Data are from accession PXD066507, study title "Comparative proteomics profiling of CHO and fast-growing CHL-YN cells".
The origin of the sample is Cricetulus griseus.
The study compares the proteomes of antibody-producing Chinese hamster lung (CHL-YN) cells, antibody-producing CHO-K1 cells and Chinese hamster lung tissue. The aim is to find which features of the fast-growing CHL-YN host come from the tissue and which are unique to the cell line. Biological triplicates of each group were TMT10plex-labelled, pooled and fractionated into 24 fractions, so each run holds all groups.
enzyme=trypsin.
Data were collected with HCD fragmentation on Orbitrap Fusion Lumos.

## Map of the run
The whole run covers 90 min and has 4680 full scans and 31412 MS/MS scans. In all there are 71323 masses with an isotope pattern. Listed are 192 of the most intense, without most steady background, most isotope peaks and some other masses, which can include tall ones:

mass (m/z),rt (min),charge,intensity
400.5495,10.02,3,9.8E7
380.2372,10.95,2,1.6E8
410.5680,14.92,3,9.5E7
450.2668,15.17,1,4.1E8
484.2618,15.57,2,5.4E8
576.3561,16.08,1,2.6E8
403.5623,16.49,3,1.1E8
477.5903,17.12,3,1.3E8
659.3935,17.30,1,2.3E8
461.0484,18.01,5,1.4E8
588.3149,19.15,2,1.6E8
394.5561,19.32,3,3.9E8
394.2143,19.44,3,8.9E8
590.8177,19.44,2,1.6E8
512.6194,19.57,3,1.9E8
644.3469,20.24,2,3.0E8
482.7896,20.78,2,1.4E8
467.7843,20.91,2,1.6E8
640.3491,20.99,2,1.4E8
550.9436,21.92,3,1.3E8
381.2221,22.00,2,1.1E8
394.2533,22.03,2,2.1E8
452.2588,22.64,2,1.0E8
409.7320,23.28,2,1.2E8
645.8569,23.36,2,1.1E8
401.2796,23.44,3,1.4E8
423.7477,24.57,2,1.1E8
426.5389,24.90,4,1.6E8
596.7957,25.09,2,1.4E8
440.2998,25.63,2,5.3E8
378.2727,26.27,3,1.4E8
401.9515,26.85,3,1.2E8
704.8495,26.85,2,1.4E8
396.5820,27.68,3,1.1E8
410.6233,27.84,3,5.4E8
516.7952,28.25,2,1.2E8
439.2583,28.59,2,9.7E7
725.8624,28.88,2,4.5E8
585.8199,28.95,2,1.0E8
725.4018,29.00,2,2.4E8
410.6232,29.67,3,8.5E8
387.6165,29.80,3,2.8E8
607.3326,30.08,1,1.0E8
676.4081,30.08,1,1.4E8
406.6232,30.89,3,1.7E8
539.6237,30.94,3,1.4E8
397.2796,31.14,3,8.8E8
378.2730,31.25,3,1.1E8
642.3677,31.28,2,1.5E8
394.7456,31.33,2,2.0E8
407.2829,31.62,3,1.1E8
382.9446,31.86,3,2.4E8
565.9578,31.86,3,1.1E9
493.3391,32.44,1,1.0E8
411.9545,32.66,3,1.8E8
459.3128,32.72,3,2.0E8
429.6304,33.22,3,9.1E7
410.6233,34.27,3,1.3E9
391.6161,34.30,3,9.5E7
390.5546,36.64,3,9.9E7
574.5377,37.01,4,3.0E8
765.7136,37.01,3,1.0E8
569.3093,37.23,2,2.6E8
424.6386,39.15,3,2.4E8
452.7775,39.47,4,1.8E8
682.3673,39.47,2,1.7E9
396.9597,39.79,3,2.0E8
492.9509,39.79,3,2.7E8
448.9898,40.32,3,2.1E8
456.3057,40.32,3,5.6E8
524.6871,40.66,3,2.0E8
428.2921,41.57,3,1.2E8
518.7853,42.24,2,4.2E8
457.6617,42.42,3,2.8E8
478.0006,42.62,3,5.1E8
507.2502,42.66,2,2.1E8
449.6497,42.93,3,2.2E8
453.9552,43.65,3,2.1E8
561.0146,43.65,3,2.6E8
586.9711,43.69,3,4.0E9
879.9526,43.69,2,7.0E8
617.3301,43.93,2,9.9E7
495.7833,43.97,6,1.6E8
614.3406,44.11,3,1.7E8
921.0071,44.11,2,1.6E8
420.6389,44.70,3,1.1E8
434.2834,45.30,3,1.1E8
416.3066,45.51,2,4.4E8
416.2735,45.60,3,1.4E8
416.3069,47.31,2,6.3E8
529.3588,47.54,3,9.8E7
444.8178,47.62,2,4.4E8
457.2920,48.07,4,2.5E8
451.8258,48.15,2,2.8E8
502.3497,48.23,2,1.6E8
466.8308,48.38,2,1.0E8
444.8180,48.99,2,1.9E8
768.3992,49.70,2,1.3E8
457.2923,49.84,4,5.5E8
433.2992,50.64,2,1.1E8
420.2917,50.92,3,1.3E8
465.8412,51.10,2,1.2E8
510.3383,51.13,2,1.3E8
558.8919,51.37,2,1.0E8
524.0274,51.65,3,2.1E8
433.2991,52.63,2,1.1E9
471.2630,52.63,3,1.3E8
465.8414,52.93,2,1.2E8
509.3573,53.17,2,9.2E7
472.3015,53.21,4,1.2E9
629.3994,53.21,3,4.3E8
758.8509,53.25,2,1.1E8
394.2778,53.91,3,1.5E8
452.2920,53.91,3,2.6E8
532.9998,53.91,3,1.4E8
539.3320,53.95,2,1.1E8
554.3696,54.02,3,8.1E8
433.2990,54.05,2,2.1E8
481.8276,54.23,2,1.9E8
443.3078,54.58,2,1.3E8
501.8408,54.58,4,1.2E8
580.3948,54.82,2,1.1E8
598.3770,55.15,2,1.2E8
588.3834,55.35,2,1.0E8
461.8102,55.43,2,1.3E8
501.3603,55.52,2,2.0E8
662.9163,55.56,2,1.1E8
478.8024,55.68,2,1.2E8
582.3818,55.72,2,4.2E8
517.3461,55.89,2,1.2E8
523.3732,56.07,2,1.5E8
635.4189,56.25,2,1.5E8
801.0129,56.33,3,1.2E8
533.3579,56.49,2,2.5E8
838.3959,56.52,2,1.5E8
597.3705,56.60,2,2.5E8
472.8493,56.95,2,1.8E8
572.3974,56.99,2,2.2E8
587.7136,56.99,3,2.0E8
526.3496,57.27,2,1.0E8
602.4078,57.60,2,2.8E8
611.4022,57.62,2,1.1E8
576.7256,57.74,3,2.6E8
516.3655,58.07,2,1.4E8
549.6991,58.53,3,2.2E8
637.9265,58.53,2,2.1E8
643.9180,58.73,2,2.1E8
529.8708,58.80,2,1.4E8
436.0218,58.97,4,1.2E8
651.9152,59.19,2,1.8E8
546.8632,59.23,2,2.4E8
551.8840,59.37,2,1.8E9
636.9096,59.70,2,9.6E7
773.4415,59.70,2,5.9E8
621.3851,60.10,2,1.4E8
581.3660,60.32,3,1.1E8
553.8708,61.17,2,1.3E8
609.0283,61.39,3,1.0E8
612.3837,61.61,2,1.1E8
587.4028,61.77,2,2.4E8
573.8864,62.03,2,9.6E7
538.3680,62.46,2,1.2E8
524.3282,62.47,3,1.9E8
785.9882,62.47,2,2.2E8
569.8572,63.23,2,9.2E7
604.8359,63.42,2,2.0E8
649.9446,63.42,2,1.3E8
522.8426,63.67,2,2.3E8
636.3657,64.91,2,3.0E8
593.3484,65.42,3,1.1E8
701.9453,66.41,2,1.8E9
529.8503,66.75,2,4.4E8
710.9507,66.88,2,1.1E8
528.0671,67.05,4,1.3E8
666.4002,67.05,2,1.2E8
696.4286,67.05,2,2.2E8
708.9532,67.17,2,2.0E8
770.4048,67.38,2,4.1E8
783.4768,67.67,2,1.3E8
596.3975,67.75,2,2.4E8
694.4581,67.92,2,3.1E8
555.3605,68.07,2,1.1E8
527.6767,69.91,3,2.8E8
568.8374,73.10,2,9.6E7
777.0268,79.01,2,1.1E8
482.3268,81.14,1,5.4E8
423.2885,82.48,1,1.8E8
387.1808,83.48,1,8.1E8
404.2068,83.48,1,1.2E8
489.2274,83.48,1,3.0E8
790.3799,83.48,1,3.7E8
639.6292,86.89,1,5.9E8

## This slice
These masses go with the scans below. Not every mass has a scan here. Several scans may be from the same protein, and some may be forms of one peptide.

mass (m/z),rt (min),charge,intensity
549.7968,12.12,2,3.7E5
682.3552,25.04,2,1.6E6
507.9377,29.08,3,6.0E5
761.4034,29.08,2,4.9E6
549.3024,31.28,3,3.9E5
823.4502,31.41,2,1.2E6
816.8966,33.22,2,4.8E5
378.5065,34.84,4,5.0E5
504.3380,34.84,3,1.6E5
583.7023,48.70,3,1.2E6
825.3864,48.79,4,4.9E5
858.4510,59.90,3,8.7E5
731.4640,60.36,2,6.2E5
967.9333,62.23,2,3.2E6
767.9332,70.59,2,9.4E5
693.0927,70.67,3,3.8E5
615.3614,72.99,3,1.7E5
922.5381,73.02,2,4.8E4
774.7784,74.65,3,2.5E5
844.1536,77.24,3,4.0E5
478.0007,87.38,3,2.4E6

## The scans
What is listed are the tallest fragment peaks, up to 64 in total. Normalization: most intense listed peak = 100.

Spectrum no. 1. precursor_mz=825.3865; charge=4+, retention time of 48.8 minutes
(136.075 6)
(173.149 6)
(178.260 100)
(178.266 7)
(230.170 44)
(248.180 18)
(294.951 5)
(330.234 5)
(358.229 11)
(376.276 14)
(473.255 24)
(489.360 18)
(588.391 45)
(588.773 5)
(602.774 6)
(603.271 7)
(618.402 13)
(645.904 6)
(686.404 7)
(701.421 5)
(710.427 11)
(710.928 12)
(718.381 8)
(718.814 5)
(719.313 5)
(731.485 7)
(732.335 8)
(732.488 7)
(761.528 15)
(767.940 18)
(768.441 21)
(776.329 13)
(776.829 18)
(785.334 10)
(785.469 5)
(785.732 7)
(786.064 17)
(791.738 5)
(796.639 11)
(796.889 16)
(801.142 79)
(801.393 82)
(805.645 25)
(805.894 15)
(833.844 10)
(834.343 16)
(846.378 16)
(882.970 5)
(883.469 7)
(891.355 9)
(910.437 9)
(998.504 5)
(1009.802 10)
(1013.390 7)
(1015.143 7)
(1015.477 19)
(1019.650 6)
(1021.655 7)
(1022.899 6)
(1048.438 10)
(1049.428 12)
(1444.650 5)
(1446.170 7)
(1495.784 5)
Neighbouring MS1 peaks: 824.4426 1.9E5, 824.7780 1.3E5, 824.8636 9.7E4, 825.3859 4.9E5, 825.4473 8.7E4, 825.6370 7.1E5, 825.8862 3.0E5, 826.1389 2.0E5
Ranked matches: unidentified

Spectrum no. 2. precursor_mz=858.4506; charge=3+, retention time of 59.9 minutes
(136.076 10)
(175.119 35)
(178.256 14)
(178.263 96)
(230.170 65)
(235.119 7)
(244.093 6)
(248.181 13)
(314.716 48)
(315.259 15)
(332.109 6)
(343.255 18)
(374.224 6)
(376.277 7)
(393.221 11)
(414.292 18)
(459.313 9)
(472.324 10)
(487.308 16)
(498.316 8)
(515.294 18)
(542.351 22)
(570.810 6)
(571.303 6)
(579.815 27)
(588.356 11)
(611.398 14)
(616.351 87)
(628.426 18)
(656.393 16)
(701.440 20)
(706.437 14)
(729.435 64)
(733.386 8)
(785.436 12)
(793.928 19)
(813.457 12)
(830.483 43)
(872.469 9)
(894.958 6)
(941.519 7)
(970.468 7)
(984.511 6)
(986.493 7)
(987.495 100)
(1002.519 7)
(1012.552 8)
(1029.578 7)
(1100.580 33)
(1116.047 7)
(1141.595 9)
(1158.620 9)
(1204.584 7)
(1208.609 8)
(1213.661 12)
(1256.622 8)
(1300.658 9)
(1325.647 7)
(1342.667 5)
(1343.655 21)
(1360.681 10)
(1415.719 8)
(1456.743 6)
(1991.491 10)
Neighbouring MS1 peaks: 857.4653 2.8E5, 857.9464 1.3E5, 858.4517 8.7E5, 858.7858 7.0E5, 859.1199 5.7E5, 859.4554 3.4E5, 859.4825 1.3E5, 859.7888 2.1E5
Ranked matches:
- (tmt)-IAQNESDLISDEAQSDLALRR - 0.99
Protein: Unconventional myosin-VI (Myo6, A0A8C2N3K5)
Peak identities:
(136.076 10) n/a
(175.119 35) y1
(178.256 14) n/a
(178.263 96) n/a
(230.170 65) intact tag
(235.119 7) n/a
(244.093 6) int NE
(248.181 13) n/a
(314.716 48) y5++
(315.259 15) a1
(332.109 6) int ESD
(343.255 18) b1
(374.224 6) n/a
(376.277 7) n/a
(393.221 11) n/a
(414.292 18) b2
(459.313 9) n/a
(472.324 10) n/a
(487.308 16) n/a
(498.316 8) y4-NH3
(515.294 18) y9++
(542.351 22) b3
(570.810 6) y10-H2O++
(571.303 6) y10-NH3++
(579.815 27) y10++
(588.356 11) n/a
(611.398 14) y5-NH3
(616.351 87) n/a
(628.426 18) y5
(656.393 16) b4
(701.440 20) n/a
(706.437 14) n/a
(729.435 64) n/a
(733.386 8) n/a
(785.436 12) b5
(793.928 19) y14++
(813.457 12) y7-NH3
(830.483 43) y7
(872.469 9) b6
(894.958 6) y16++
(941.519 7) y8-NH3
(970.468 7) b7-NH3
(984.511 6) n/a
(986.493 7) n/a
(987.495 100) b7
(1002.519 7) n/a
(1012.552 8) y9-NH3
(1029.578 7) y9
(1100.580 33) b8
(1116.047 7) y20++
(1141.595 9) y10-NH3
(1158.620 9) y10
(1204.584 7) n/a
(1208.609 8) n/a
(1213.661 12) b9
(1256.622 8) y11-NH3
(1300.658 9) n/a
(1325.647 7) n/a
(1342.667 5) y12-H2O
(1343.655 21) y12-NH3
(1360.681 10) y12
(1415.719 8) b11
(1456.743 6) y13-NH3
(1991.491 10) n/a

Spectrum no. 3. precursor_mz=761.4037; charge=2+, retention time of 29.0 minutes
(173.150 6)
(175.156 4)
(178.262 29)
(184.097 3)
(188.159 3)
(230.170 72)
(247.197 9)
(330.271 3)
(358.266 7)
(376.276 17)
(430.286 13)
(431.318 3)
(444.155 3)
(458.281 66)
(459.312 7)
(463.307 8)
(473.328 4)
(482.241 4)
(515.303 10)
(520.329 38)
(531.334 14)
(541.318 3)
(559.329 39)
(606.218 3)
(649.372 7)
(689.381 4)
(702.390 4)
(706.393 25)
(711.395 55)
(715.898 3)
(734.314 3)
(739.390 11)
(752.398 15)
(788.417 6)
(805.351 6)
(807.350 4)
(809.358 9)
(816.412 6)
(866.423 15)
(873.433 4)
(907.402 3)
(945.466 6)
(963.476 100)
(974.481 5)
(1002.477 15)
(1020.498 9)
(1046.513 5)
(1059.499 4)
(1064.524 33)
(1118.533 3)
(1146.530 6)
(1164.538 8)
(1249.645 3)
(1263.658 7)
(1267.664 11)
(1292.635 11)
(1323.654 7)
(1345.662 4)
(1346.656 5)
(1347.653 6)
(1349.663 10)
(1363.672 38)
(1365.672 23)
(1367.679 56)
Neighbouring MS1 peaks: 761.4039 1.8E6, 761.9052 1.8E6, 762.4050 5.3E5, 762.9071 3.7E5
Ranked matches:
- (tmt)-K(succ)TPC(cam)GEGSK(tmt) - 0.90
Protein: Small ribosomal subunit protein uS10 (I79_017563, G3I2D3)
Peak identities:
(173.150 6) n/a
(175.156 4) n/a
(178.262 29) n/a
(184.097 3) n/a
(188.159 3) n/a
(230.170 72) intact tag
(247.197 9) n/a
(330.271 3) n/a
(358.266 7) y1-H2O
(376.276 17) y1
(430.286 13) a1
(431.318 3) n/a
(444.155 3) int PC(cam)GE
(458.281 66) b1
(459.312 7) n/a
(463.307 8) y2
(473.328 4) n/a
(482.241 4) y7++
(515.303 10) n/a
(520.329 38) y3
(531.334 14) a2
(541.318 3) b2-H2O
(559.329 39) b2
(606.218 3) n/a
(649.372 7) y4
(689.381 4) n/a
(702.390 4) n/a
(706.393 25) y5
(711.395 55) n/a
(715.898 3) n/a
(734.314 3) n/a
(739.390 11) n/a
(752.398 15) prec-H2O++
(788.417 6) a4
(805.351 6) n/a
(807.350 4) n/a
(809.358 9) n/a
(816.412 6) b4
(866.423 15) y6
(873.433 4) b5
(907.402 3) n/a
(945.466 6) y7-H2O
(963.476 100) y7
(974.481 5) a6
(1002.477 15) b6
(1020.498 9) n/a
(1046.513 5) y8-H2O
(1059.499 4) b7
(1064.524 33) y8
(1118.533 3) a8
(1146.530 6) b8
(1164.538 8) n/a
(1249.645 3) n/a
(1263.658 7) n/a
(1267.664 11) n/a
(1292.635 11) n/a
(1323.654 7) n/a
(1345.662 4) n/a
(1346.656 5) n/a
(1347.653 6) n/a
(1349.663 10) n/a
(1363.672 38) n/a
(1365.672 23) n/a
(1367.679 56) n/a

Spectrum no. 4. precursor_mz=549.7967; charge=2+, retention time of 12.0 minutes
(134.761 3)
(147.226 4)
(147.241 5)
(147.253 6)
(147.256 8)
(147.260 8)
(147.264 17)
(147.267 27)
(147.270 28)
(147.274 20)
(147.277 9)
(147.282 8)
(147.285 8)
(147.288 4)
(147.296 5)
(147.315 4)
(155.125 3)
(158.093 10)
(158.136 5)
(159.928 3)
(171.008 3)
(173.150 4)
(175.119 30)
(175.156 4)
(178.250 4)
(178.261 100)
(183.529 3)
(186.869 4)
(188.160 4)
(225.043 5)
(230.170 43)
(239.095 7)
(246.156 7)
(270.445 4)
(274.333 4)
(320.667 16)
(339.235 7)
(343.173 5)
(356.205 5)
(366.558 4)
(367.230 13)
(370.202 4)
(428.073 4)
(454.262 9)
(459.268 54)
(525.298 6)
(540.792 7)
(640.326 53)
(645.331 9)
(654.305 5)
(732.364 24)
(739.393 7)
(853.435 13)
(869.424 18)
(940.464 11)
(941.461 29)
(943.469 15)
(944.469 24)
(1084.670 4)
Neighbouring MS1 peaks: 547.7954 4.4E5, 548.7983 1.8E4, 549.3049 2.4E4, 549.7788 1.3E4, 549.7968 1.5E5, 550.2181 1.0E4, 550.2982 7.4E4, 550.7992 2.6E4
Ranked matches:
- (tmt)-HSADVNAR - 0.99
Protein: Ankyrin repeat domain 28 (Ankrd28, A0A8C2LT32)
Peak identities:
(134.761 3) n/a
(147.226 4) n/a
(147.241 5) n/a
(147.253 6) n/a
(147.256 8) n/a
(147.260 8) n/a
(147.264 17) n/a
(147.267 27) n/a
(147.270 28) n/a
(147.274 20) n/a
(147.277 9) n/a
(147.282 8) n/a
(147.285 8) n/a
(147.288 4) n/a
(147.296 5) n/a
(147.315 4) n/a
(155.125 3) n/a
(158.093 10) y1-NH3
(158.136 5) n/a
(159.928 3) n/a
(171.008 3) n/a
(173.150 4) n/a
(175.119 30) y1
(175.156 4) n/a
(178.250 4) n/a
(178.261 100) n/a
(183.529 3) n/a
(186.869 4) n/a
(188.160 4) n/a
(225.043 5) n/a
(230.170 43) intact tag
(239.095 7) n/a
(246.156 7) y2
(270.445 4) n/a
(274.333 4) n/a
(320.667 16) b4++
(339.235 7) a1
(343.173 5) y3-NH3
(356.205 5) n/a
(366.558 4) n/a
(367.230 13) b1
(370.202 4) b5++
(428.073 4) n/a
(454.262 9) b2
(459.268 54) y4
(525.298 6) b3
(540.792 7) prec-H2O++
(640.326 53) b4
(645.331 9) y6
(654.305 5) n/a
(732.364 24) y7
(739.393 7) b5
(853.435 13) b6
(869.424 18) n/a
(940.464 11) n/a
(941.461 29) n/a
(943.469 15) n/a
(944.469 24) n/a
(1084.670 4) n/a

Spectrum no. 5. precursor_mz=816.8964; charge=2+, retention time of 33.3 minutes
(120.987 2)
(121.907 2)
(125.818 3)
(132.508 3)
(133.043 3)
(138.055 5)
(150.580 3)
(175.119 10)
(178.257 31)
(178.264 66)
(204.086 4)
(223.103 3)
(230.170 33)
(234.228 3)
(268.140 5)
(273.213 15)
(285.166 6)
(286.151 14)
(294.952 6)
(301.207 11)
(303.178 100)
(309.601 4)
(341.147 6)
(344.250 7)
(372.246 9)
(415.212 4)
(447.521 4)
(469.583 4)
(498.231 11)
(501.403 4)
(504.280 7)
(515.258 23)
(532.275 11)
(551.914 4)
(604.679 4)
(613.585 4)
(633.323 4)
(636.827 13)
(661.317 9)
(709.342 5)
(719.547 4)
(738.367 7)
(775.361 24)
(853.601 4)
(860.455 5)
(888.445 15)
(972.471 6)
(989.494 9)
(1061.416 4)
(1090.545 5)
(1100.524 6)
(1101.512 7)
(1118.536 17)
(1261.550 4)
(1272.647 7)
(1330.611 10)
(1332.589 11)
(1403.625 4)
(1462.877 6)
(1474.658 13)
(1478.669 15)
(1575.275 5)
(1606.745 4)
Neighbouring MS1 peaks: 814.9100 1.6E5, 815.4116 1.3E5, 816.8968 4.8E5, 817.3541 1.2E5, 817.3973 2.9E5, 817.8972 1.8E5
Ranked matches:
- (tmt)-AAC(cam)ENLTEPDQR - 0.99
Protein: DNA topoisomerase (Top3a, A0A8C2M075)
Peak identities:
(120.987 2) n/a
(121.907 2) n/a
(125.818 3) n/a
(132.508 3) n/a
(133.043 3) Imm-C(cam)
(138.055 5) n/a
(150.580 3) n/a
(175.119 10) y1
(178.257 31) n/a
(178.264 66) n/a
(204.086 4) n/a
(223.103 3) n/a
(230.170 33) intact tag
(234.228 3) n/a
(268.140 5) n/a
(273.213 15) a1
(285.166 6) y2-H2O
(286.151 14) y2-NH3
(294.952 6) n/a
(301.207 11) b1
(303.178 100) y2
(309.601 4) n/a
(341.147 6) int PDQ
(344.250 7) a2
(372.246 9) b2
(415.212 4) n/a
(447.521 4) n/a
(469.583 4) n/a
(498.231 11) y4-NH3
(501.403 4) n/a
(504.280 7) a3
(515.258 23) y4
(532.275 11) b3
(551.914 4) n/a
(604.679 4) n/a
(613.585 4) n/a
(633.323 4) a4
(636.827 13) n/a
(661.317 9) b4
(709.342 5) n/a
(719.547 4) n/a
(738.367 7) n/a
(775.361 24) b5
(853.601 4) n/a
(860.455 5) a6
(888.445 15) b6
(972.471 6) y8
(989.494 9) b7
(1061.416 4) n/a
(1090.545 5) a8
(1100.524 6) b8-H2O
(1101.512 7) y9
(1118.536 17) b8
(1261.550 4) y10
(1272.647 7) n/a
(1330.611 10) b10
(1332.589 11) y11
(1403.625 4) n/a
(1462.877 6) n/a
(1474.658 13) n/a
(1478.669 15) n/a
(1575.275 5) n/a
(1606.745 4) n/a

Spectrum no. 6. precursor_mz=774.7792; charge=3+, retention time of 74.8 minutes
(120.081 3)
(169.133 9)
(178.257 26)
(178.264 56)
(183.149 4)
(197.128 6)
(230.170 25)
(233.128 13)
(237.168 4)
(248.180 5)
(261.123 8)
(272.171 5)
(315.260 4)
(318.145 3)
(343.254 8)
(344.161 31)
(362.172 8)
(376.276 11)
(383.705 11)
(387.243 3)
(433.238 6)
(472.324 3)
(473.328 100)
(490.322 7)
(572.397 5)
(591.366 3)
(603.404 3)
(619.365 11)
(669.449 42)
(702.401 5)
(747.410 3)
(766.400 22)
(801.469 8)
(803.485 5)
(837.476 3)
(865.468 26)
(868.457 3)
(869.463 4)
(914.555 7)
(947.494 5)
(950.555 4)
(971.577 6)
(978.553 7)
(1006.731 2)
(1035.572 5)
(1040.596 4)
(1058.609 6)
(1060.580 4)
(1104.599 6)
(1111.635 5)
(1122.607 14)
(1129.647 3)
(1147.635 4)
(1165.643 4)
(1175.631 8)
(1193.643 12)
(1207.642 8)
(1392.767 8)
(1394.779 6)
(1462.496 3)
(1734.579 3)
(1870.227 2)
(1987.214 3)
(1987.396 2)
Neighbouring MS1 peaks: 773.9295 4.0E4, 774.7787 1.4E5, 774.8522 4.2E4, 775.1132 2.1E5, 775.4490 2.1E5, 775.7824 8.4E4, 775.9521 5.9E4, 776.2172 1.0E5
Ranked matches:
- (tmt)-LFEM(ox)VLGSAPYTVPVPK(tmt) - 0.99
Protein: MICOS complex subunit MIC60 (Immt, A0A9J7GG24)
Peak identities:
(120.081 3) Imm-F
(169.133 9) int VP-CO
(178.257 26) n/a
(178.264 56) n/a
(183.149 4) n/a
(197.128 6) int VP
(230.170 25) intact tag
(233.128 13) int PY-CO
(237.168 4) y2++
(248.180 5) n/a
(261.123 8) int PY
(272.171 5) n/a
(315.260 4) a1
(318.145 3) n/a
(343.254 8) b1
(344.161 31) int PYT-H2O
(362.172 8) int PYT
(376.276 11) y1
(383.705 11) n/a
(387.243 3) n/a
(433.238 6) n/a
(472.324 3) n/a
(473.328 100) y2
(490.322 7) b2
(572.397 5) y3
(591.366 3) a3
(603.404 3) n/a
(619.365 11) b3
(669.449 42) y4
(702.401 5) b4-CH4SO
(747.410 3) n/a
(766.400 22) b4
(801.469 8) b5-CH4SO
(803.485 5) n/a
(837.476 3) a5
(865.468 26) b5
(868.457 3) n/a
(869.463 4) n/a
(914.555 7) b6-CH4SO
(947.494 5) n/a
(950.555 4) a6
(971.577 6) b7-CH4SO
(978.553 7) b6
(1006.731 2) n/a
(1035.572 5) b7
(1040.596 4) n/a
(1058.609 6) b8-CH4SO
(1060.580 4) n/a
(1104.599 6) b8-H2O
(1111.635 5) n/a
(1122.607 14) b8
(1129.647 3) b9-CH4SO
(1147.635 4) n/a
(1165.643 4) a9
(1175.631 8) b9-H2O
(1193.643 12) b9
(1207.642 8) n/a
(1392.767 8) n/a
(1394.779 6) n/a
(1462.496 3) n/a
(1734.579 3) n/a
(1870.227 2) n/a
(1987.214 3) n/a
(1987.396 2) n/a

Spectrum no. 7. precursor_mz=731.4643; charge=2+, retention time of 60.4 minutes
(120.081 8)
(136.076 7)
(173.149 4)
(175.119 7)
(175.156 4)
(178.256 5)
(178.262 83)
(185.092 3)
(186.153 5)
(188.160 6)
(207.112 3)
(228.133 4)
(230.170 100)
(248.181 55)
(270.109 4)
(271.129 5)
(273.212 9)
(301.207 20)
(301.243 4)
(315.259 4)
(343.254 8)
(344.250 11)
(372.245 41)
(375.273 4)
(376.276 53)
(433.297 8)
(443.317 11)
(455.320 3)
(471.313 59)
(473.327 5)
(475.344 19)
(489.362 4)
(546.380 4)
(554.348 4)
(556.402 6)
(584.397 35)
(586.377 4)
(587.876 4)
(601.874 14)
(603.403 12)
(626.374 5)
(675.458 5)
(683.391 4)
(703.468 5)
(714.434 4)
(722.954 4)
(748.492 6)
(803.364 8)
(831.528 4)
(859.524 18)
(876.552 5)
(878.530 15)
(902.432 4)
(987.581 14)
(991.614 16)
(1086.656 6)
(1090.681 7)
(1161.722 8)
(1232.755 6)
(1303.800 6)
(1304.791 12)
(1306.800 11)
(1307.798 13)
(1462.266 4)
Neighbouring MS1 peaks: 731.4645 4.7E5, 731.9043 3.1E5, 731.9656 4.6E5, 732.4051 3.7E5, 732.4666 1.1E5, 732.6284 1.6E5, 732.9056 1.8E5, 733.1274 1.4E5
Ranked matches:
- (tmt)-AAVLFQQVK(tmt) - 0.99
Protein: WD repeat-containing protein 7 (H671_2g6388, A0A061IJW1)
Peak identities:
(120.081 8) Imm-F
(136.076 7) n/a
(173.149 4) n/a
(175.119 7) n/a
(175.156 4) n/a
(178.256 5) n/a
(178.262 83) n/a
(185.092 3) n/a
(186.153 5) n/a
(188.160 6) n/a
(207.112 3) n/a
(228.133 4) int QV
(230.170 100) intact tag
(248.181 55) n/a
(270.109 4) n/a
(271.129 5) n/a
(273.212 9) a1
(301.207 20) b1
(301.243 4) n/a
(315.259 4) n/a
(343.254 8) n/a
(344.250 11) a2
(372.245 41) b2
(375.273 4) n/a
(376.276 53) y1
(433.297 8) n/a
(443.317 11) a3
(455.320 3) n/a
(471.313 59) b3
(473.327 5) n/a
(475.344 19) y2
(489.362 4) n/a
(546.380 4) n/a
(554.348 4) n/a
(556.402 6) a4
(584.397 35) b4
(586.377 4) y3-NH3
(587.876 4) n/a
(601.874 14) n/a
(603.403 12) y3
(626.374 5) n/a
(675.458 5) n/a
(683.391 4) n/a
(703.468 5) n/a
(714.434 4) y4-NH3
(722.954 4) prec-NH3++
(748.492 6) n/a
(803.364 8) n/a
(831.528 4) a6
(859.524 18) b6
(876.552 5) n/a
(878.530 15) y5
(902.432 4) n/a
(987.581 14) b7
(991.614 16) y6
(1086.656 6) b8
(1090.681 7) y7
(1161.722 8) y8
(1232.755 6) n/a
(1303.800 6) n/a
(1304.791 12) n/a
(1306.800 11) n/a
(1307.798 13) n/a
(1462.266 4) n/a

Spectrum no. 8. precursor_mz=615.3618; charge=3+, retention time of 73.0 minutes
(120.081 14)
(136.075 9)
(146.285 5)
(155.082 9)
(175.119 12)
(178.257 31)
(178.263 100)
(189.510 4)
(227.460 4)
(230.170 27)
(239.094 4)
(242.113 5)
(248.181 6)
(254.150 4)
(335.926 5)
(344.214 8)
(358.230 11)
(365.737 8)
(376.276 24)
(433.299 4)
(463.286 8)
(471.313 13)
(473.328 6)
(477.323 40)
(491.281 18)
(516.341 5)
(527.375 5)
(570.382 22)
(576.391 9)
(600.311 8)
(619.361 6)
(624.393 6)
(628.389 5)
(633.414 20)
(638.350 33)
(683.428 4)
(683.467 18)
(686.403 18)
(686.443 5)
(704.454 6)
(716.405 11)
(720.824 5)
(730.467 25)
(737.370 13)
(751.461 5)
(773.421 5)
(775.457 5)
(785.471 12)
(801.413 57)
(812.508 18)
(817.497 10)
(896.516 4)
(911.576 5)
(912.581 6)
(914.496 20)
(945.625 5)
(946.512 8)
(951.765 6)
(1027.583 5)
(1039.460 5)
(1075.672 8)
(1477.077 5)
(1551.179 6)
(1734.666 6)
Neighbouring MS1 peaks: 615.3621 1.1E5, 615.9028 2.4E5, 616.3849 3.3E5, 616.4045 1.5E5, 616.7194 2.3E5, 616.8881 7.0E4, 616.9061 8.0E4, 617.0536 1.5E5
Ranked matches:
- (tmt)-NFFYIISPGVTK(tmt) - 0.99
Protein: Polypeptide N-acetylgalactosaminyltransferase (Galnt1, A0A8C2LQL7)
Peak identities:
(120.081 14) Imm-F
(136.075 9) Imm-Y
(146.285 5) n/a
(155.082 9) n/a
(175.119 12) n/a
(178.257 31) n/a
(178.263 100) n/a
(189.510 4) n/a
(227.460 4) n/a
(230.170 27) intact tag
(239.094 4) n/a
(242.113 5) int SPG
(248.181 6) n/a
(254.150 4) int PGV
(335.926 5) n/a
(344.214 8) b1
(358.230 11) n/a
(365.737 8) y5++
(376.276 24) y1
(433.299 4) n/a
(463.286 8) a2
(471.313 13) n/a
(473.328 6) n/a
(477.323 40) y2
(491.281 18) b2
(516.341 5) n/a
(527.375 5) n/a
(570.382 22) n/a
(576.391 9) y3
(600.311 8) n/a
(619.361 6) n/a
(624.393 6) n/a
(628.389 5) n/a
(633.414 20) y4
(638.350 33) b3
(683.428 4) n/a
(683.467 18) n/a
(686.403 18) n/a
(686.443 5) n/a
(704.454 6) n/a
(716.405 11) n/a
(720.824 5) n/a
(730.467 25) y5
(737.370 13) n/a
(751.461 5) n/a
(773.421 5) a4
(775.457 5) n/a
(785.471 12) n/a
(801.413 57) b4
(812.508 18) n/a
(817.497 10) y6
(896.516 4) n/a
(911.576 5) n/a
(912.581 6) n/a
(914.496 20) b5
(945.625 5) n/a
(946.512 8) n/a
(951.765 6) n/a
(1027.583 5) b6
(1039.460 5) n/a
(1075.672 8) n/a
(1477.077 5) n/a
(1551.179 6) n/a
(1734.666 6) n/a

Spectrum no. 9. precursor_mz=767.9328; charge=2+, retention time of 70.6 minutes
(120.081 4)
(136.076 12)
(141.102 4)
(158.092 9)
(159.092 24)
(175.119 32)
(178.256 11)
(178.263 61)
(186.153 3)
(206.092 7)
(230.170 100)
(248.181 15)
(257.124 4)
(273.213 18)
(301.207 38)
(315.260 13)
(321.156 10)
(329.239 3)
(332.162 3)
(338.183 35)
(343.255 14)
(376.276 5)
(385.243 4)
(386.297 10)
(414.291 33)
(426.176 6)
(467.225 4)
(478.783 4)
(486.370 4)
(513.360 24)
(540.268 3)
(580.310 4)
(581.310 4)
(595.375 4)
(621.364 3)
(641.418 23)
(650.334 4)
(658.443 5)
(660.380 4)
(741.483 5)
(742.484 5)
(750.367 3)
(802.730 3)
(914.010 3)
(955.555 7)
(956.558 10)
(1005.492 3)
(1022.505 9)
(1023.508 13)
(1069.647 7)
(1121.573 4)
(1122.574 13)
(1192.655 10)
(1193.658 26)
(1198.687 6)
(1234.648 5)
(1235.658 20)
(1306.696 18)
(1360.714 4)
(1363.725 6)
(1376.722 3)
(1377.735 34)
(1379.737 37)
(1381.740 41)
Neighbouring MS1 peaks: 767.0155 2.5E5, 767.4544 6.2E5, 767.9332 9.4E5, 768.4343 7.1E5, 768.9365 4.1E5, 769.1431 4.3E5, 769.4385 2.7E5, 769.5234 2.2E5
Ranked matches:
- (tmt)-ALVQQWLEYR - 0.99
Protein: Eukaryotic translation elongation factor 1 epsilon-1 (EEF1E1, P70102)
Peak identities:
(120.081 4) n/a
(136.076 12) Imm-Y
(141.102 4) n/a
(158.092 9) y1-NH3
(159.092 24) Imm-W
(175.119 32) y1
(178.256 11) n/a
(178.263 61) n/a
(186.153 3) n/a
(206.092 7) n/a
(230.170 100) intact tag
(248.181 15) n/a
(257.124 4) n/a
(273.213 18) a1
(301.207 38) b1
(315.260 13) n/a
(321.156 10) y2-NH3
(329.239 3) n/a
(332.162 3) n/a
(338.183 35) y2
(343.255 14) n/a
(376.276 5) n/a
(385.243 4) n/a
(386.297 10) a2
(414.291 33) b2
(426.176 6) n/a
(467.225 4) y3
(478.783 4) n/a
(486.370 4) n/a
(513.360 24) b3
(540.268 3) n/a
(580.310 4) y4
(581.310 4) n/a
(595.375 4) n/a
(621.364 3) n/a
(641.418 23) b4
(650.334 4) n/a
(658.443 5) n/a
(660.380 4) n/a
(741.483 5) n/a
(742.484 5) n/a
(750.367 3) n/a
(802.730 3) n/a
(914.010 3) n/a
(955.555 7) b6
(956.558 10) n/a
(1005.492 3) n/a
(1022.505 9) y7
(1023.508 13) n/a
(1069.647 7) n/a
(1121.573 4) y8
(1122.574 13) n/a
(1192.655 10) n/a
(1193.658 26) n/a
(1198.687 6) n/a
(1234.648 5) y9
(1235.658 20) n/a
(1306.696 18) n/a
(1360.714 4) n/a
(1363.725 6) n/a
(1376.722 3) n/a
(1377.735 34) n/a
(1379.737 37) n/a
(1381.740 41) n/a

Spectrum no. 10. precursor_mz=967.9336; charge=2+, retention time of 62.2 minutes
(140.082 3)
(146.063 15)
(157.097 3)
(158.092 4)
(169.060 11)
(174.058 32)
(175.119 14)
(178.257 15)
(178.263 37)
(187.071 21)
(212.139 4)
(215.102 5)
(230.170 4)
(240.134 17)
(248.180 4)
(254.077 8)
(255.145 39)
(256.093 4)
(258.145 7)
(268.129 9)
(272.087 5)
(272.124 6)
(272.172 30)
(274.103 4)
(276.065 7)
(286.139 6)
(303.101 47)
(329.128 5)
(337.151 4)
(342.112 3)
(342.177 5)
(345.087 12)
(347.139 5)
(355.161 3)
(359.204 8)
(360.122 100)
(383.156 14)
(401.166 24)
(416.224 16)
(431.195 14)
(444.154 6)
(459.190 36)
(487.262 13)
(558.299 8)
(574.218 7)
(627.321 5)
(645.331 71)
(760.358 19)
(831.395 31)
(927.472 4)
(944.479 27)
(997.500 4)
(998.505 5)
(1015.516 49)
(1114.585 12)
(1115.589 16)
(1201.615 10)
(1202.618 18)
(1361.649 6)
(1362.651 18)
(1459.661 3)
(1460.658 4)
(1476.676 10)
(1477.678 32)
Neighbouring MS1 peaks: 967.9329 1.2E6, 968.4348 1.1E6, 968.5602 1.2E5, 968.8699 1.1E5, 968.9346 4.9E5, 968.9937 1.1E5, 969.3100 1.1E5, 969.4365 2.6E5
Ranked matches:
- (ac)-MEGVDC(cam)SVALADSAAGSPR - 0.99
Protein: Tubulin-specific chaperone C (Tbcc, A0A3L7IKZ1)
Peak identities:
(140.082 3) n/a
(146.063 15) a1
(157.097 3) int GV
(158.092 4) y1-NH3
(169.060 11) int EG-H2O
(174.058 32) b1
(175.119 14) y1
(178.257 15) n/a
(178.263 37) n/a
(187.071 21) int EG
(212.139 4) n/a
(215.102 5) int VD
(230.170 4) n/a
(240.134 17) int SVA-H2O
(248.180 4) n/a
(254.077 8) n/a
(255.145 39) y2-NH3
(256.093 4) int ADS-H2O
(258.145 7) int SVA
(268.129 9) int EGV-H2O
(272.087 5) n/a
(272.124 6) int GVD
(272.172 30) y2
(274.103 4) int ADS
(276.065 7) int DC(cam)
(286.139 6) int EGV
(303.101 47) b2
(329.128 5) int C(cam)SV-H2O
(337.151 4) n/a
(342.112 3) b3-H2O
(342.177 5) y3-NH3
(345.087 12) n/a
(347.139 5) int C(cam)SV
(355.161 3) n/a
(359.204 8) y3
(360.122 100) b3
(383.156 14) n/a
(401.166 24) int EGVD
(416.224 16) y4
(431.195 14) a4
(444.154 6) n/a
(459.190 36) b4
(487.262 13) y5
(558.299 8) y6
(574.218 7) b5
(627.321 5) y7-H2O
(645.331 71) y7
(760.358 19) y8
(831.395 31) y9
(927.472 4) n/a
(944.479 27) y10
(997.500 4) y11-H2O
(998.505 5) n/a
(1015.516 49) y11
(1114.585 12) y12
(1115.589 16) y12 isotope
(1201.615 10) y13
(1202.618 18) n/a
(1361.649 6) y14
(1362.651 18) n/a
(1459.661 3) n/a
(1460.658 4) n/a
(1476.676 10) y15
(1477.678 32) n/a

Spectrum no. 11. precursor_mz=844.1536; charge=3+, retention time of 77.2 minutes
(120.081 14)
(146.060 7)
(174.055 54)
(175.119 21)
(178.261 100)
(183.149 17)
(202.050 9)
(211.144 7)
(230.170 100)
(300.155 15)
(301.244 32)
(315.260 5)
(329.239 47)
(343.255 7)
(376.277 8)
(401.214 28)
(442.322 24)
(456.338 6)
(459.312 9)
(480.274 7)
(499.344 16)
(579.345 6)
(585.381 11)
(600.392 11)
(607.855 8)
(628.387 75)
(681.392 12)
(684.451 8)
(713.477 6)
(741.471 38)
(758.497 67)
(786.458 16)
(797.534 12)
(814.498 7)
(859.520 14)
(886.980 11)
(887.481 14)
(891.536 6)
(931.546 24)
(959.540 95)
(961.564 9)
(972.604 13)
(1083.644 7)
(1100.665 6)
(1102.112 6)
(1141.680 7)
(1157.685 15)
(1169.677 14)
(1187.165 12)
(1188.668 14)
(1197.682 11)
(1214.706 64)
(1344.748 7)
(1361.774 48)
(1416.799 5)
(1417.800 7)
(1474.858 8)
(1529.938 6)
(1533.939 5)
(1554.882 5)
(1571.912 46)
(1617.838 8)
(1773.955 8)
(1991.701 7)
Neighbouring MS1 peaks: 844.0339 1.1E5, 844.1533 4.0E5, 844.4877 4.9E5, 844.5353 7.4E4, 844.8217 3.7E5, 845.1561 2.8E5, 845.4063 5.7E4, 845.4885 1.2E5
Ranked matches:
- (tmt)-VLGELW(diox)PLFGGQLTK(tmt)PER - 0.90
Protein: ATP-binding cassette sub-family D member 3 (Abcd3, A0A8C2MV85)
Peak identities:
(120.081 14) Imm-F
(146.060 7) n/a
(174.055 54) n/a
(175.119 21) y1
(178.261 100) n/a
(183.149 17) int PL-CO
(202.050 9) n/a
(211.144 7) int PL
(230.170 100) intact tag
(300.155 15) int LGE
(301.244 32) a1
(315.260 5) n/a
(329.239 47) b1
(343.255 7) n/a
(376.277 8) n/a
(401.214 28) y3
(442.322 24) b2
(456.338 6) n/a
(459.312 9) int TK(tmt)
(480.274 7) n/a
(499.344 16) b3
(579.345 6) y8++
(585.381 11) n/a
(600.392 11) a4
(607.855 8) y9++
(628.387 75) b4
(681.392 12) y10++
(684.451 8) n/a
(713.477 6) a5
(741.471 38) b5
(758.497 67) n/a
(786.458 16) y12++
(797.534 12) n/a
(814.498 7) n/a
(859.520 14) y5
(886.980 11) y13-NH3++
(887.481 14) y13-NH3++ isotope
(891.536 6) n/a
(931.546 24) a6
(959.540 95) b6
(961.564 9) n/a
(972.604 13) y6
(1083.644 7) y7-NH3
(1100.665 6) y7
(1102.112 6) n/a
(1141.680 7) a8
(1157.685 15) y8
(1169.677 14) b8
(1187.165 12) n/a
(1188.668 14) n/a
(1197.682 11) y9-NH3
(1214.706 64) y9
(1344.748 7) y10-NH3
(1361.774 48) y10
(1416.799 5) n/a
(1417.800 7) n/a
(1474.858 8) y11
(1529.938 6) n/a
(1533.939 5) n/a
(1554.882 5) y12-NH3
(1571.912 46) y12
(1617.838 8) n/a
(1773.955 8) n/a
(1991.701 7) n/a

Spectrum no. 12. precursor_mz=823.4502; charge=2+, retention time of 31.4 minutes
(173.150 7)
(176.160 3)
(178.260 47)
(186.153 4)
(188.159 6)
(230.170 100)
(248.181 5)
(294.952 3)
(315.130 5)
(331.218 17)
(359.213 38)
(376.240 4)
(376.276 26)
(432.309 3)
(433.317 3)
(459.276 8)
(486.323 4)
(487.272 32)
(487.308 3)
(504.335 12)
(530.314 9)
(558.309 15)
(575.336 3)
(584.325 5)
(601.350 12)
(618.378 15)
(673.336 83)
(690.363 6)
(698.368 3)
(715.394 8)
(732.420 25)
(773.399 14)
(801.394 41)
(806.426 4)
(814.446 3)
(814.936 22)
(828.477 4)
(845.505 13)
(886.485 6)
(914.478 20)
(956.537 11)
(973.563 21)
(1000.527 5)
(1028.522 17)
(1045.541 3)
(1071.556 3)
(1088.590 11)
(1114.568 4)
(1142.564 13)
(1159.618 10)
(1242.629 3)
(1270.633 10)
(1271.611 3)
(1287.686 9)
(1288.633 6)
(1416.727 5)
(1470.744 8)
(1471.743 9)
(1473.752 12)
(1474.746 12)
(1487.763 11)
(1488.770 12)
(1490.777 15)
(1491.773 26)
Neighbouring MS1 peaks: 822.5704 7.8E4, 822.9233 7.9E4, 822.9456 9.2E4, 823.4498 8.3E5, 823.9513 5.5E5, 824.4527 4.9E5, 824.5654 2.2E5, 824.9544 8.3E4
Ranked matches:
- (tmt)-EQADQLNNQK(tmt) - 0.99
Protein: Melanoma inhibitory activity protein 2 (LOC100768570, A0A9J7JU02)
Peak identities:
(173.150 7) n/a
(176.160 3) n/a
(178.260 47) n/a
(186.153 4) n/a
(188.159 6) n/a
(230.170 100) intact tag
(248.181 5) n/a
(294.952 3) n/a
(315.130 5) int QAD
(331.218 17) a1
(359.213 38) b1
(376.240 4) n/a
(376.276 26) y1
(432.309 3) n/a
(433.317 3) n/a
(459.276 8) a2
(486.323 4) y2-H2O
(487.272 32) b2
(487.308 3) y2-NH3
(504.335 12) y2
(530.314 9) a3
(558.309 15) b3
(575.336 3) n/a
(584.325 5) n/a
(601.350 12) y3-NH3
(618.378 15) y3
(673.336 83) b4
(690.363 6) n/a
(698.368 3) n/a
(715.394 8) y4-NH3
(732.420 25) y4
(773.399 14) a5
(801.394 41) b5
(806.426 4) n/a
(814.446 3) prec-H2O++
(814.936 22) prec-NH3++
(828.477 4) y5-NH3
(845.505 13) y5
(886.485 6) a6
(914.478 20) b6
(956.537 11) y6-NH3
(973.563 21) y6
(1000.527 5) a7
(1028.522 17) b7
(1045.541 3) n/a
(1071.556 3) y7-NH3
(1088.590 11) y7
(1114.568 4) a8
(1142.564 13) b8
(1159.618 10) y8
(1242.629 3) a9
(1270.633 10) b9
(1271.611 3) n/a
(1287.686 9) y9
(1288.633 6) n/a
(1416.727 5) n/a
(1470.744 8) n/a
(1471.743 9) n/a
(1473.752 12) n/a
(1474.746 12) n/a
(1487.763 11) n/a
(1488.770 12) n/a
(1490.777 15) n/a
(1491.773 26) n/a

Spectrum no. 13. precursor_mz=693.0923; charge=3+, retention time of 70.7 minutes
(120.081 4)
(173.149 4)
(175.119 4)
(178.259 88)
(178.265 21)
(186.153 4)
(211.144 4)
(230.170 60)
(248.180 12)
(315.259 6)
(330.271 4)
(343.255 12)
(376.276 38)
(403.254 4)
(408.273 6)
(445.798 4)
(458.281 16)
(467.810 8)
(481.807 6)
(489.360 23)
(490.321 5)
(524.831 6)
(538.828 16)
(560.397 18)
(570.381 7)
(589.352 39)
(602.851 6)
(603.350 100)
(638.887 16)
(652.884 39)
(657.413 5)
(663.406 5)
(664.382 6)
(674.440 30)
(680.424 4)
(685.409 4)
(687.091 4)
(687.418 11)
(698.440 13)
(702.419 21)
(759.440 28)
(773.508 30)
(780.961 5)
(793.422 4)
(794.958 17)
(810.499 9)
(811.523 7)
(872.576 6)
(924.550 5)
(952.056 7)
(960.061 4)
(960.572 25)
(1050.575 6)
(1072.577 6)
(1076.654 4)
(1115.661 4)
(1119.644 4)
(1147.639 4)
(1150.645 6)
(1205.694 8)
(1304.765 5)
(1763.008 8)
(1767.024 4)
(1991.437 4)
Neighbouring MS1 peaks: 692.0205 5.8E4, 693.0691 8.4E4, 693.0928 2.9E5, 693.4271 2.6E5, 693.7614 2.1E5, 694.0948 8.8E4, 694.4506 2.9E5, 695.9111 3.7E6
Ranked matches:
- (tmt)-LDK(tmt)FNEVVNALK(tmt) - 0.99
Protein: Unconventional myosin-VI (Myo6, A0A8C2N3K5)
Peak identities:
(120.081 4) Imm-F
(173.149 4) n/a
(175.119 4) n/a
(178.259 88) n/a
(178.265 21) n/a
(186.153 4) n/a
(211.144 4) n/a
(230.170 60) intact tag
(248.180 12) n/a
(315.259 6) a1
(330.271 4) n/a
(343.255 12) b1
(376.276 38) y1
(403.254 4) n/a
(408.273 6) b3++
(445.798 4) n/a
(458.281 16) b2
(467.810 8) n/a
(481.807 6) b4++
(489.360 23) y2
(490.321 5) n/a
(524.831 6) n/a
(538.828 16) b5++
(560.397 18) y3
(570.381 7) n/a
(589.352 39) n/a
(602.851 6) n/a
(603.350 100) b6++
(638.887 16) n/a
(652.884 39) b7++
(657.413 5) y4-NH3
(663.406 5) n/a
(664.382 6) n/a
(674.440 30) y4
(680.424 4) n/a
(685.409 4) n/a
(687.091 4) prec-H2O+++
(687.418 11) prec-NH3+++
(698.440 13) n/a
(702.419 21) b8++
(759.440 28) b9++
(773.508 30) y5
(780.961 5) n/a
(793.422 4) n/a
(794.958 17) b10++
(810.499 9) y10++
(811.523 7) n/a
(872.576 6) y6
(924.550 5) n/a
(952.056 7) n/a
(960.061 4) n/a
(960.572 25) n/a
(1050.575 6) n/a
(1072.577 6) n/a
(1076.654 4) b5
(1115.661 4) y8
(1119.644 4) n/a
(1147.639 4) n/a
(1150.645 6) n/a
(1205.694 8) b6
(1304.765 5) b7
(1763.008 8) n/a
(1767.024 4) n/a
(1991.437 4) n/a

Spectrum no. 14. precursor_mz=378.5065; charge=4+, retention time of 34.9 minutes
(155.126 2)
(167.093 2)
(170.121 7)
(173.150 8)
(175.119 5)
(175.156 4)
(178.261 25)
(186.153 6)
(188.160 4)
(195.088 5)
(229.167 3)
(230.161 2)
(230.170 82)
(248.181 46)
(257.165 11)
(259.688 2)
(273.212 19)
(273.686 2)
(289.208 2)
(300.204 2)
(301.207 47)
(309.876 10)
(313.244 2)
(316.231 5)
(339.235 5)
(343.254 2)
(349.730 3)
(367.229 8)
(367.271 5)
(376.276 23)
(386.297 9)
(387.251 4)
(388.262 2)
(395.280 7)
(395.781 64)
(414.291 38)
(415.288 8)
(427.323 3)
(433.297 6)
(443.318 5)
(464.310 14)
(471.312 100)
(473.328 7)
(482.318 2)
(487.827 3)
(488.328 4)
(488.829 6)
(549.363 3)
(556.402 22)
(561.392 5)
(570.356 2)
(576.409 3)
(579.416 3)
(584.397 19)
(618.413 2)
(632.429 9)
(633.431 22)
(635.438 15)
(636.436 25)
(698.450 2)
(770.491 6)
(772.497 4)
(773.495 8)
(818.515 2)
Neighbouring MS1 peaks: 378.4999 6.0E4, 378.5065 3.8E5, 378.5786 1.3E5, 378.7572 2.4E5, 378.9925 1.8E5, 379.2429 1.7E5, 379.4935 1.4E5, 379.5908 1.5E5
Ranked matches:
- (tmt)-ALGLHGK(tmt)K(tmt) - 0.99
Protein: ATP-binding cassette sub-family D member 3 (Abcd3, A0A8C2MV85)
Peak identities:
(155.126 2) n/a
(167.093 2) int HG-CO
(170.121 7) n/a
(173.150 8) n/a
(175.119 5) n/a
(175.156 4) n/a
(178.261 25) n/a
(186.153 6) n/a
(188.160 4) n/a
(195.088 5) int HG
(229.167 3) n/a
(230.161 2) n/a
(230.170 82) intact tag
(248.181 46) n/a
(257.165 11) n/a
(259.688 2) n/a
(273.212 19) a1
(273.686 2) n/a
(289.208 2) n/a
(300.204 2) n/a
(301.207 47) b1
(309.876 10) y4+++
(313.244 2) n/a
(316.231 5) n/a
(339.235 5) n/a
(343.254 2) n/a
(349.730 3) n/a
(367.229 8) n/a
(367.271 5) y2++
(376.276 23) y1
(386.297 9) a2
(387.251 4) n/a
(388.262 2) n/a
(395.280 7) n/a
(395.781 64) y3++
(414.291 38) b2
(415.288 8) int GK(tmt)
(427.323 3) n/a
(433.297 6) n/a
(443.318 5) a3
(464.310 14) y4++
(471.312 100) b3
(473.328 7) n/a
(482.318 2) n/a
(487.827 3) n/a
(488.328 4) n/a
(488.829 6) n/a
(549.363 3) y6++
(556.402 22) a4
(561.392 5) n/a
(570.356 2) n/a
(576.409 3) n/a
(579.416 3) n/a
(584.397 19) b4
(618.413 2) n/a
(632.429 9) n/a
(633.431 22) n/a
(635.438 15) n/a
(636.436 25) n/a
(698.450 2) n/a
(770.491 6) n/a
(772.497 4) n/a
(773.495 8) n/a
(818.515 2) n/a

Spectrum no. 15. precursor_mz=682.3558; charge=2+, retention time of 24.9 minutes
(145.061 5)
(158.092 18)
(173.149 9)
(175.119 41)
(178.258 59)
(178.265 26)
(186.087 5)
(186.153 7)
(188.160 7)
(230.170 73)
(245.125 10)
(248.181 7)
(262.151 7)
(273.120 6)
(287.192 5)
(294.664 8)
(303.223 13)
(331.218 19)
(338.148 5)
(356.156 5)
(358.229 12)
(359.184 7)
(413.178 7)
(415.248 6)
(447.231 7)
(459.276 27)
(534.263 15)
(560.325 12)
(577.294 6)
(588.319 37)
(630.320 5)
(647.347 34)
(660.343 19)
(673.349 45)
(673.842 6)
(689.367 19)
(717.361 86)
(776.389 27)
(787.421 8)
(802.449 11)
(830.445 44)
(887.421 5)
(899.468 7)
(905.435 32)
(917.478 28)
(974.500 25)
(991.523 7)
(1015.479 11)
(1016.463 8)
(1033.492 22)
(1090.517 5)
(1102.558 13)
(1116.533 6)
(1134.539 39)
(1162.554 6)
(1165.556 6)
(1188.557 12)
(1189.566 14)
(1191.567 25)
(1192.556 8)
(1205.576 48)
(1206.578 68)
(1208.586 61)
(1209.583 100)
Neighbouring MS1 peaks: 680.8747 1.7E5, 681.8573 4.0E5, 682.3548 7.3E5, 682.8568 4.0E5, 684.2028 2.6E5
Ranked matches:
- (tmt)-TQEELSGQSR - 0.99
Protein: Unconventional myosin-XIX (Myo19, A0A9J7GBR3)
Peak identities:
(145.061 5) int SG
(158.092 18) y1-NH3
(173.149 9) n/a
(175.119 41) y1
(178.258 59) n/a
(178.265 26) n/a
(186.087 5) int GQ
(186.153 7) n/a
(188.160 7) n/a
(230.170 73) intact tag
(245.125 10) y2-NH3
(248.181 7) n/a
(262.151 7) y2
(273.120 6) int SGQ
(287.192 5) n/a
(294.664 8) n/a
(303.223 13) a1
(331.218 19) b1
(338.148 5) n/a
(356.156 5) n/a
(358.229 12) n/a
(359.184 7) n/a
(413.178 7) n/a
(415.248 6) n/a
(447.231 7) y4
(459.276 27) b2
(534.263 15) y5
(560.325 12) a3
(577.294 6) n/a
(588.319 37) b3
(630.320 5) y6-NH3
(647.347 34) y6
(660.343 19) n/a
(673.349 45) prec-H2O++
(673.842 6) prec-NH3++
(689.367 19) a4
(717.361 86) b4
(776.389 27) y7
(787.421 8) n/a
(802.449 11) a5
(830.445 44) b5
(887.421 5) y8-H2O
(899.468 7) b6-H2O
(905.435 32) y8
(917.478 28) b6
(974.500 25) b7
(991.523 7) n/a
(1015.479 11) y9-H2O
(1016.463 8) y9-NH3
(1033.492 22) y9
(1090.517 5) n/a
(1102.558 13) b8
(1116.533 6) n/a
(1134.539 39) n/a
(1162.554 6) n/a
(1165.556 6) n/a
(1188.557 12) n/a
(1189.566 14) n/a
(1191.567 25) n/a
(1192.556 8) n/a
(1205.576 48) n/a
(1206.578 68) n/a
(1208.586 61) n/a
(1209.583 100) n/a

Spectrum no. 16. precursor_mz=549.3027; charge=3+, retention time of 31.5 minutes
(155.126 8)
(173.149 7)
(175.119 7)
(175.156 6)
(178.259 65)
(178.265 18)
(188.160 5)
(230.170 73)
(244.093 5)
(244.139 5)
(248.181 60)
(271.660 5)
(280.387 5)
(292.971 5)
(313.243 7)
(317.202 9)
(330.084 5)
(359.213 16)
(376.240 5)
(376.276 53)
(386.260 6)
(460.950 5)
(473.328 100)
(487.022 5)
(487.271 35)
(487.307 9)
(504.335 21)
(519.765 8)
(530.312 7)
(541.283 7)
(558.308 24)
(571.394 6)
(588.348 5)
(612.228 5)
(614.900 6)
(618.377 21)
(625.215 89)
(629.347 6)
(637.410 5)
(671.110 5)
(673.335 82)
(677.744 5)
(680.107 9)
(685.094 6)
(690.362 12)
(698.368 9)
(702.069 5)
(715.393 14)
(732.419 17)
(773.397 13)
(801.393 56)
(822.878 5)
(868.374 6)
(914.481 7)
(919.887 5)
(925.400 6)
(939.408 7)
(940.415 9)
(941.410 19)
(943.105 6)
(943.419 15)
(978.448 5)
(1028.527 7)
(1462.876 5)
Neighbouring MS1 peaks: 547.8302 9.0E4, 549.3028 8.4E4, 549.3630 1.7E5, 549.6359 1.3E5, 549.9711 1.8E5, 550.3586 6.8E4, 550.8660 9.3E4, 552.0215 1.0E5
The same neutral mass as scan 12, at another charge and at about the same time. The peaks in common include that scan's b4, b5, b6, b7, y1, y2, y3 and y4.
Ranked matches:
- (tmt)-EQADQLNNQK(tmt) - 0.99
Protein: Melanoma inhibitory activity protein 2 (LOC100768570, A0A9J7JU02)
Peak identities:
(155.126 8) n/a
(173.149 7) n/a
(175.119 7) n/a
(175.156 6) n/a
(178.259 65) n/a
(178.265 18) n/a
(188.160 5) n/a
(230.170 73) intact tag
(244.093 5) n/a
(244.139 5) n/a
(248.181 60) n/a
(271.660 5) n/a
(280.387 5) n/a
(292.971 5) n/a
(313.243 7) n/a
(317.202 9) n/a
(330.084 5) n/a
(359.213 16) b1
(376.240 5) n/a
(376.276 53) y1
(386.260 6) n/a
(460.950 5) n/a
(473.328 100) n/a
(487.022 5) n/a
(487.271 35) b2
(487.307 9) y2-NH3
(504.335 21) y2
(519.765 8) n/a
(530.312 7) a3
(541.283 7) b3-NH3
(558.308 24) b3
(571.394 6) n/a
(588.348 5) n/a
(612.228 5) n/a
(614.900 6) n/a
(618.377 21) y3
(625.215 89) n/a
(629.347 6) n/a
(637.410 5) n/a
(671.110 5) n/a
(673.335 82) b4
(677.744 5) n/a
(680.107 9) n/a
(685.094 6) n/a
(690.362 12) n/a
(698.368 9) n/a
(702.069 5) n/a
(715.393 14) y4-NH3
(732.419 17) y4
(773.397 13) a5
(801.393 56) b5
(822.878 5) n/a
(868.374 6) n/a
(914.481 7) b6
(919.887 5) n/a
(925.400 6) n/a
(939.408 7) n/a
(940.415 9) n/a
(941.410 19) n/a
(943.105 6) n/a
(943.419 15) n/a
(978.448 5) n/a
(1028.527 7) b7
(1462.876 5) n/a

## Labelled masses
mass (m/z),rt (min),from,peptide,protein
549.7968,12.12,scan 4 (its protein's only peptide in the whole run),(tmt)-HSADVNAR,Ankrd28 (rests on one peptide)
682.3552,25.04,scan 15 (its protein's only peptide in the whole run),(tmt)-TQEELSGQSR,Myo19 (rests on one peptide)
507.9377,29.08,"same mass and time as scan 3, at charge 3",(tmt)-K(succ)TPC(cam)GEGSK(tmt),Small ribosomal subunit protein uS10 (G3I2D3)
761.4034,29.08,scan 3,(tmt)-K(succ)TPC(cam)GEGSK(tmt),Small ribosomal subunit protein uS10 (G3I2D3)
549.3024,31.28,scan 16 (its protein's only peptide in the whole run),(tmt)-EQADQLNNQK(tmt),Melanoma inhibitory activity protein 2 (A0A9J7JU02) (rests on one peptide)
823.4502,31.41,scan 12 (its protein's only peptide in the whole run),(tmt)-EQADQLNNQK(tmt),Melanoma inhibitory activity protein 2 (A0A9J7JU02) (rests on one peptide)
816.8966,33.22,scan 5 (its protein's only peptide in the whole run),(tmt)-AAC(cam)ENLTEPDQR,Top3a (rests on one peptide)
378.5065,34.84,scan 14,(tmt)-ALGLHGK(tmt)K(tmt),Abcd3
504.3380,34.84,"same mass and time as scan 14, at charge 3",(tmt)-ALGLHGK(tmt)K(tmt),Abcd3
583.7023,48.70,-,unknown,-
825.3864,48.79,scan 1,unknown,-
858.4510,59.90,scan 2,(tmt)-IAQNESDLISDEAQSDLALRR,Myo6
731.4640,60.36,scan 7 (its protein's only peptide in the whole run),(tmt)-AAVLFQQVK(tmt),WD repeat-containing protein 7 (A0A061IJW1) (rests on one peptide)
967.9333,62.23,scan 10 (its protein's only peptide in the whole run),(ac)-MEGVDC(cam)SVALADSAAGSPR,Tbcc (rests on one peptide)
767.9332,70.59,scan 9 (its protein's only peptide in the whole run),(tmt)-ALVQQWLEYR,EEF1E1 (rests on one peptide)
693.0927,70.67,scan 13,(tmt)-LDK(tmt)FNEVVNALK(tmt),Myo6
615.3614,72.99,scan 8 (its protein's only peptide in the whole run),(tmt)-NFFYIISPGVTK(tmt),Galnt1 (rests on one peptide)
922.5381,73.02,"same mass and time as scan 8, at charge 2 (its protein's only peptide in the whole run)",(tmt)-NFFYIISPGVTK(tmt),Galnt1 (rests on one peptide)
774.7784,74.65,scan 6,(tmt)-LFEM(ox)VLGSAPYTVPVPK(tmt),Immt
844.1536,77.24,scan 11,(tmt)-VLGELW(diox)PLFGGQLTK(tmt)PER,Abcd3
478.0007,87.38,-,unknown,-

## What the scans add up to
- Scans 2 and 13: 2 peptides of Unconventional myosin-VI (Myo6, A0A8C2N3K5). These scans cover residues 850-861 and 1016-1036 of its 1280 residues.
- Scans 11 and 14: 2 peptides of ATP-binding cassette sub-family D member 3 (Abcd3, A0A8C2MV85). These scans cover residues 32-39 and 485-502 of its 659 residues.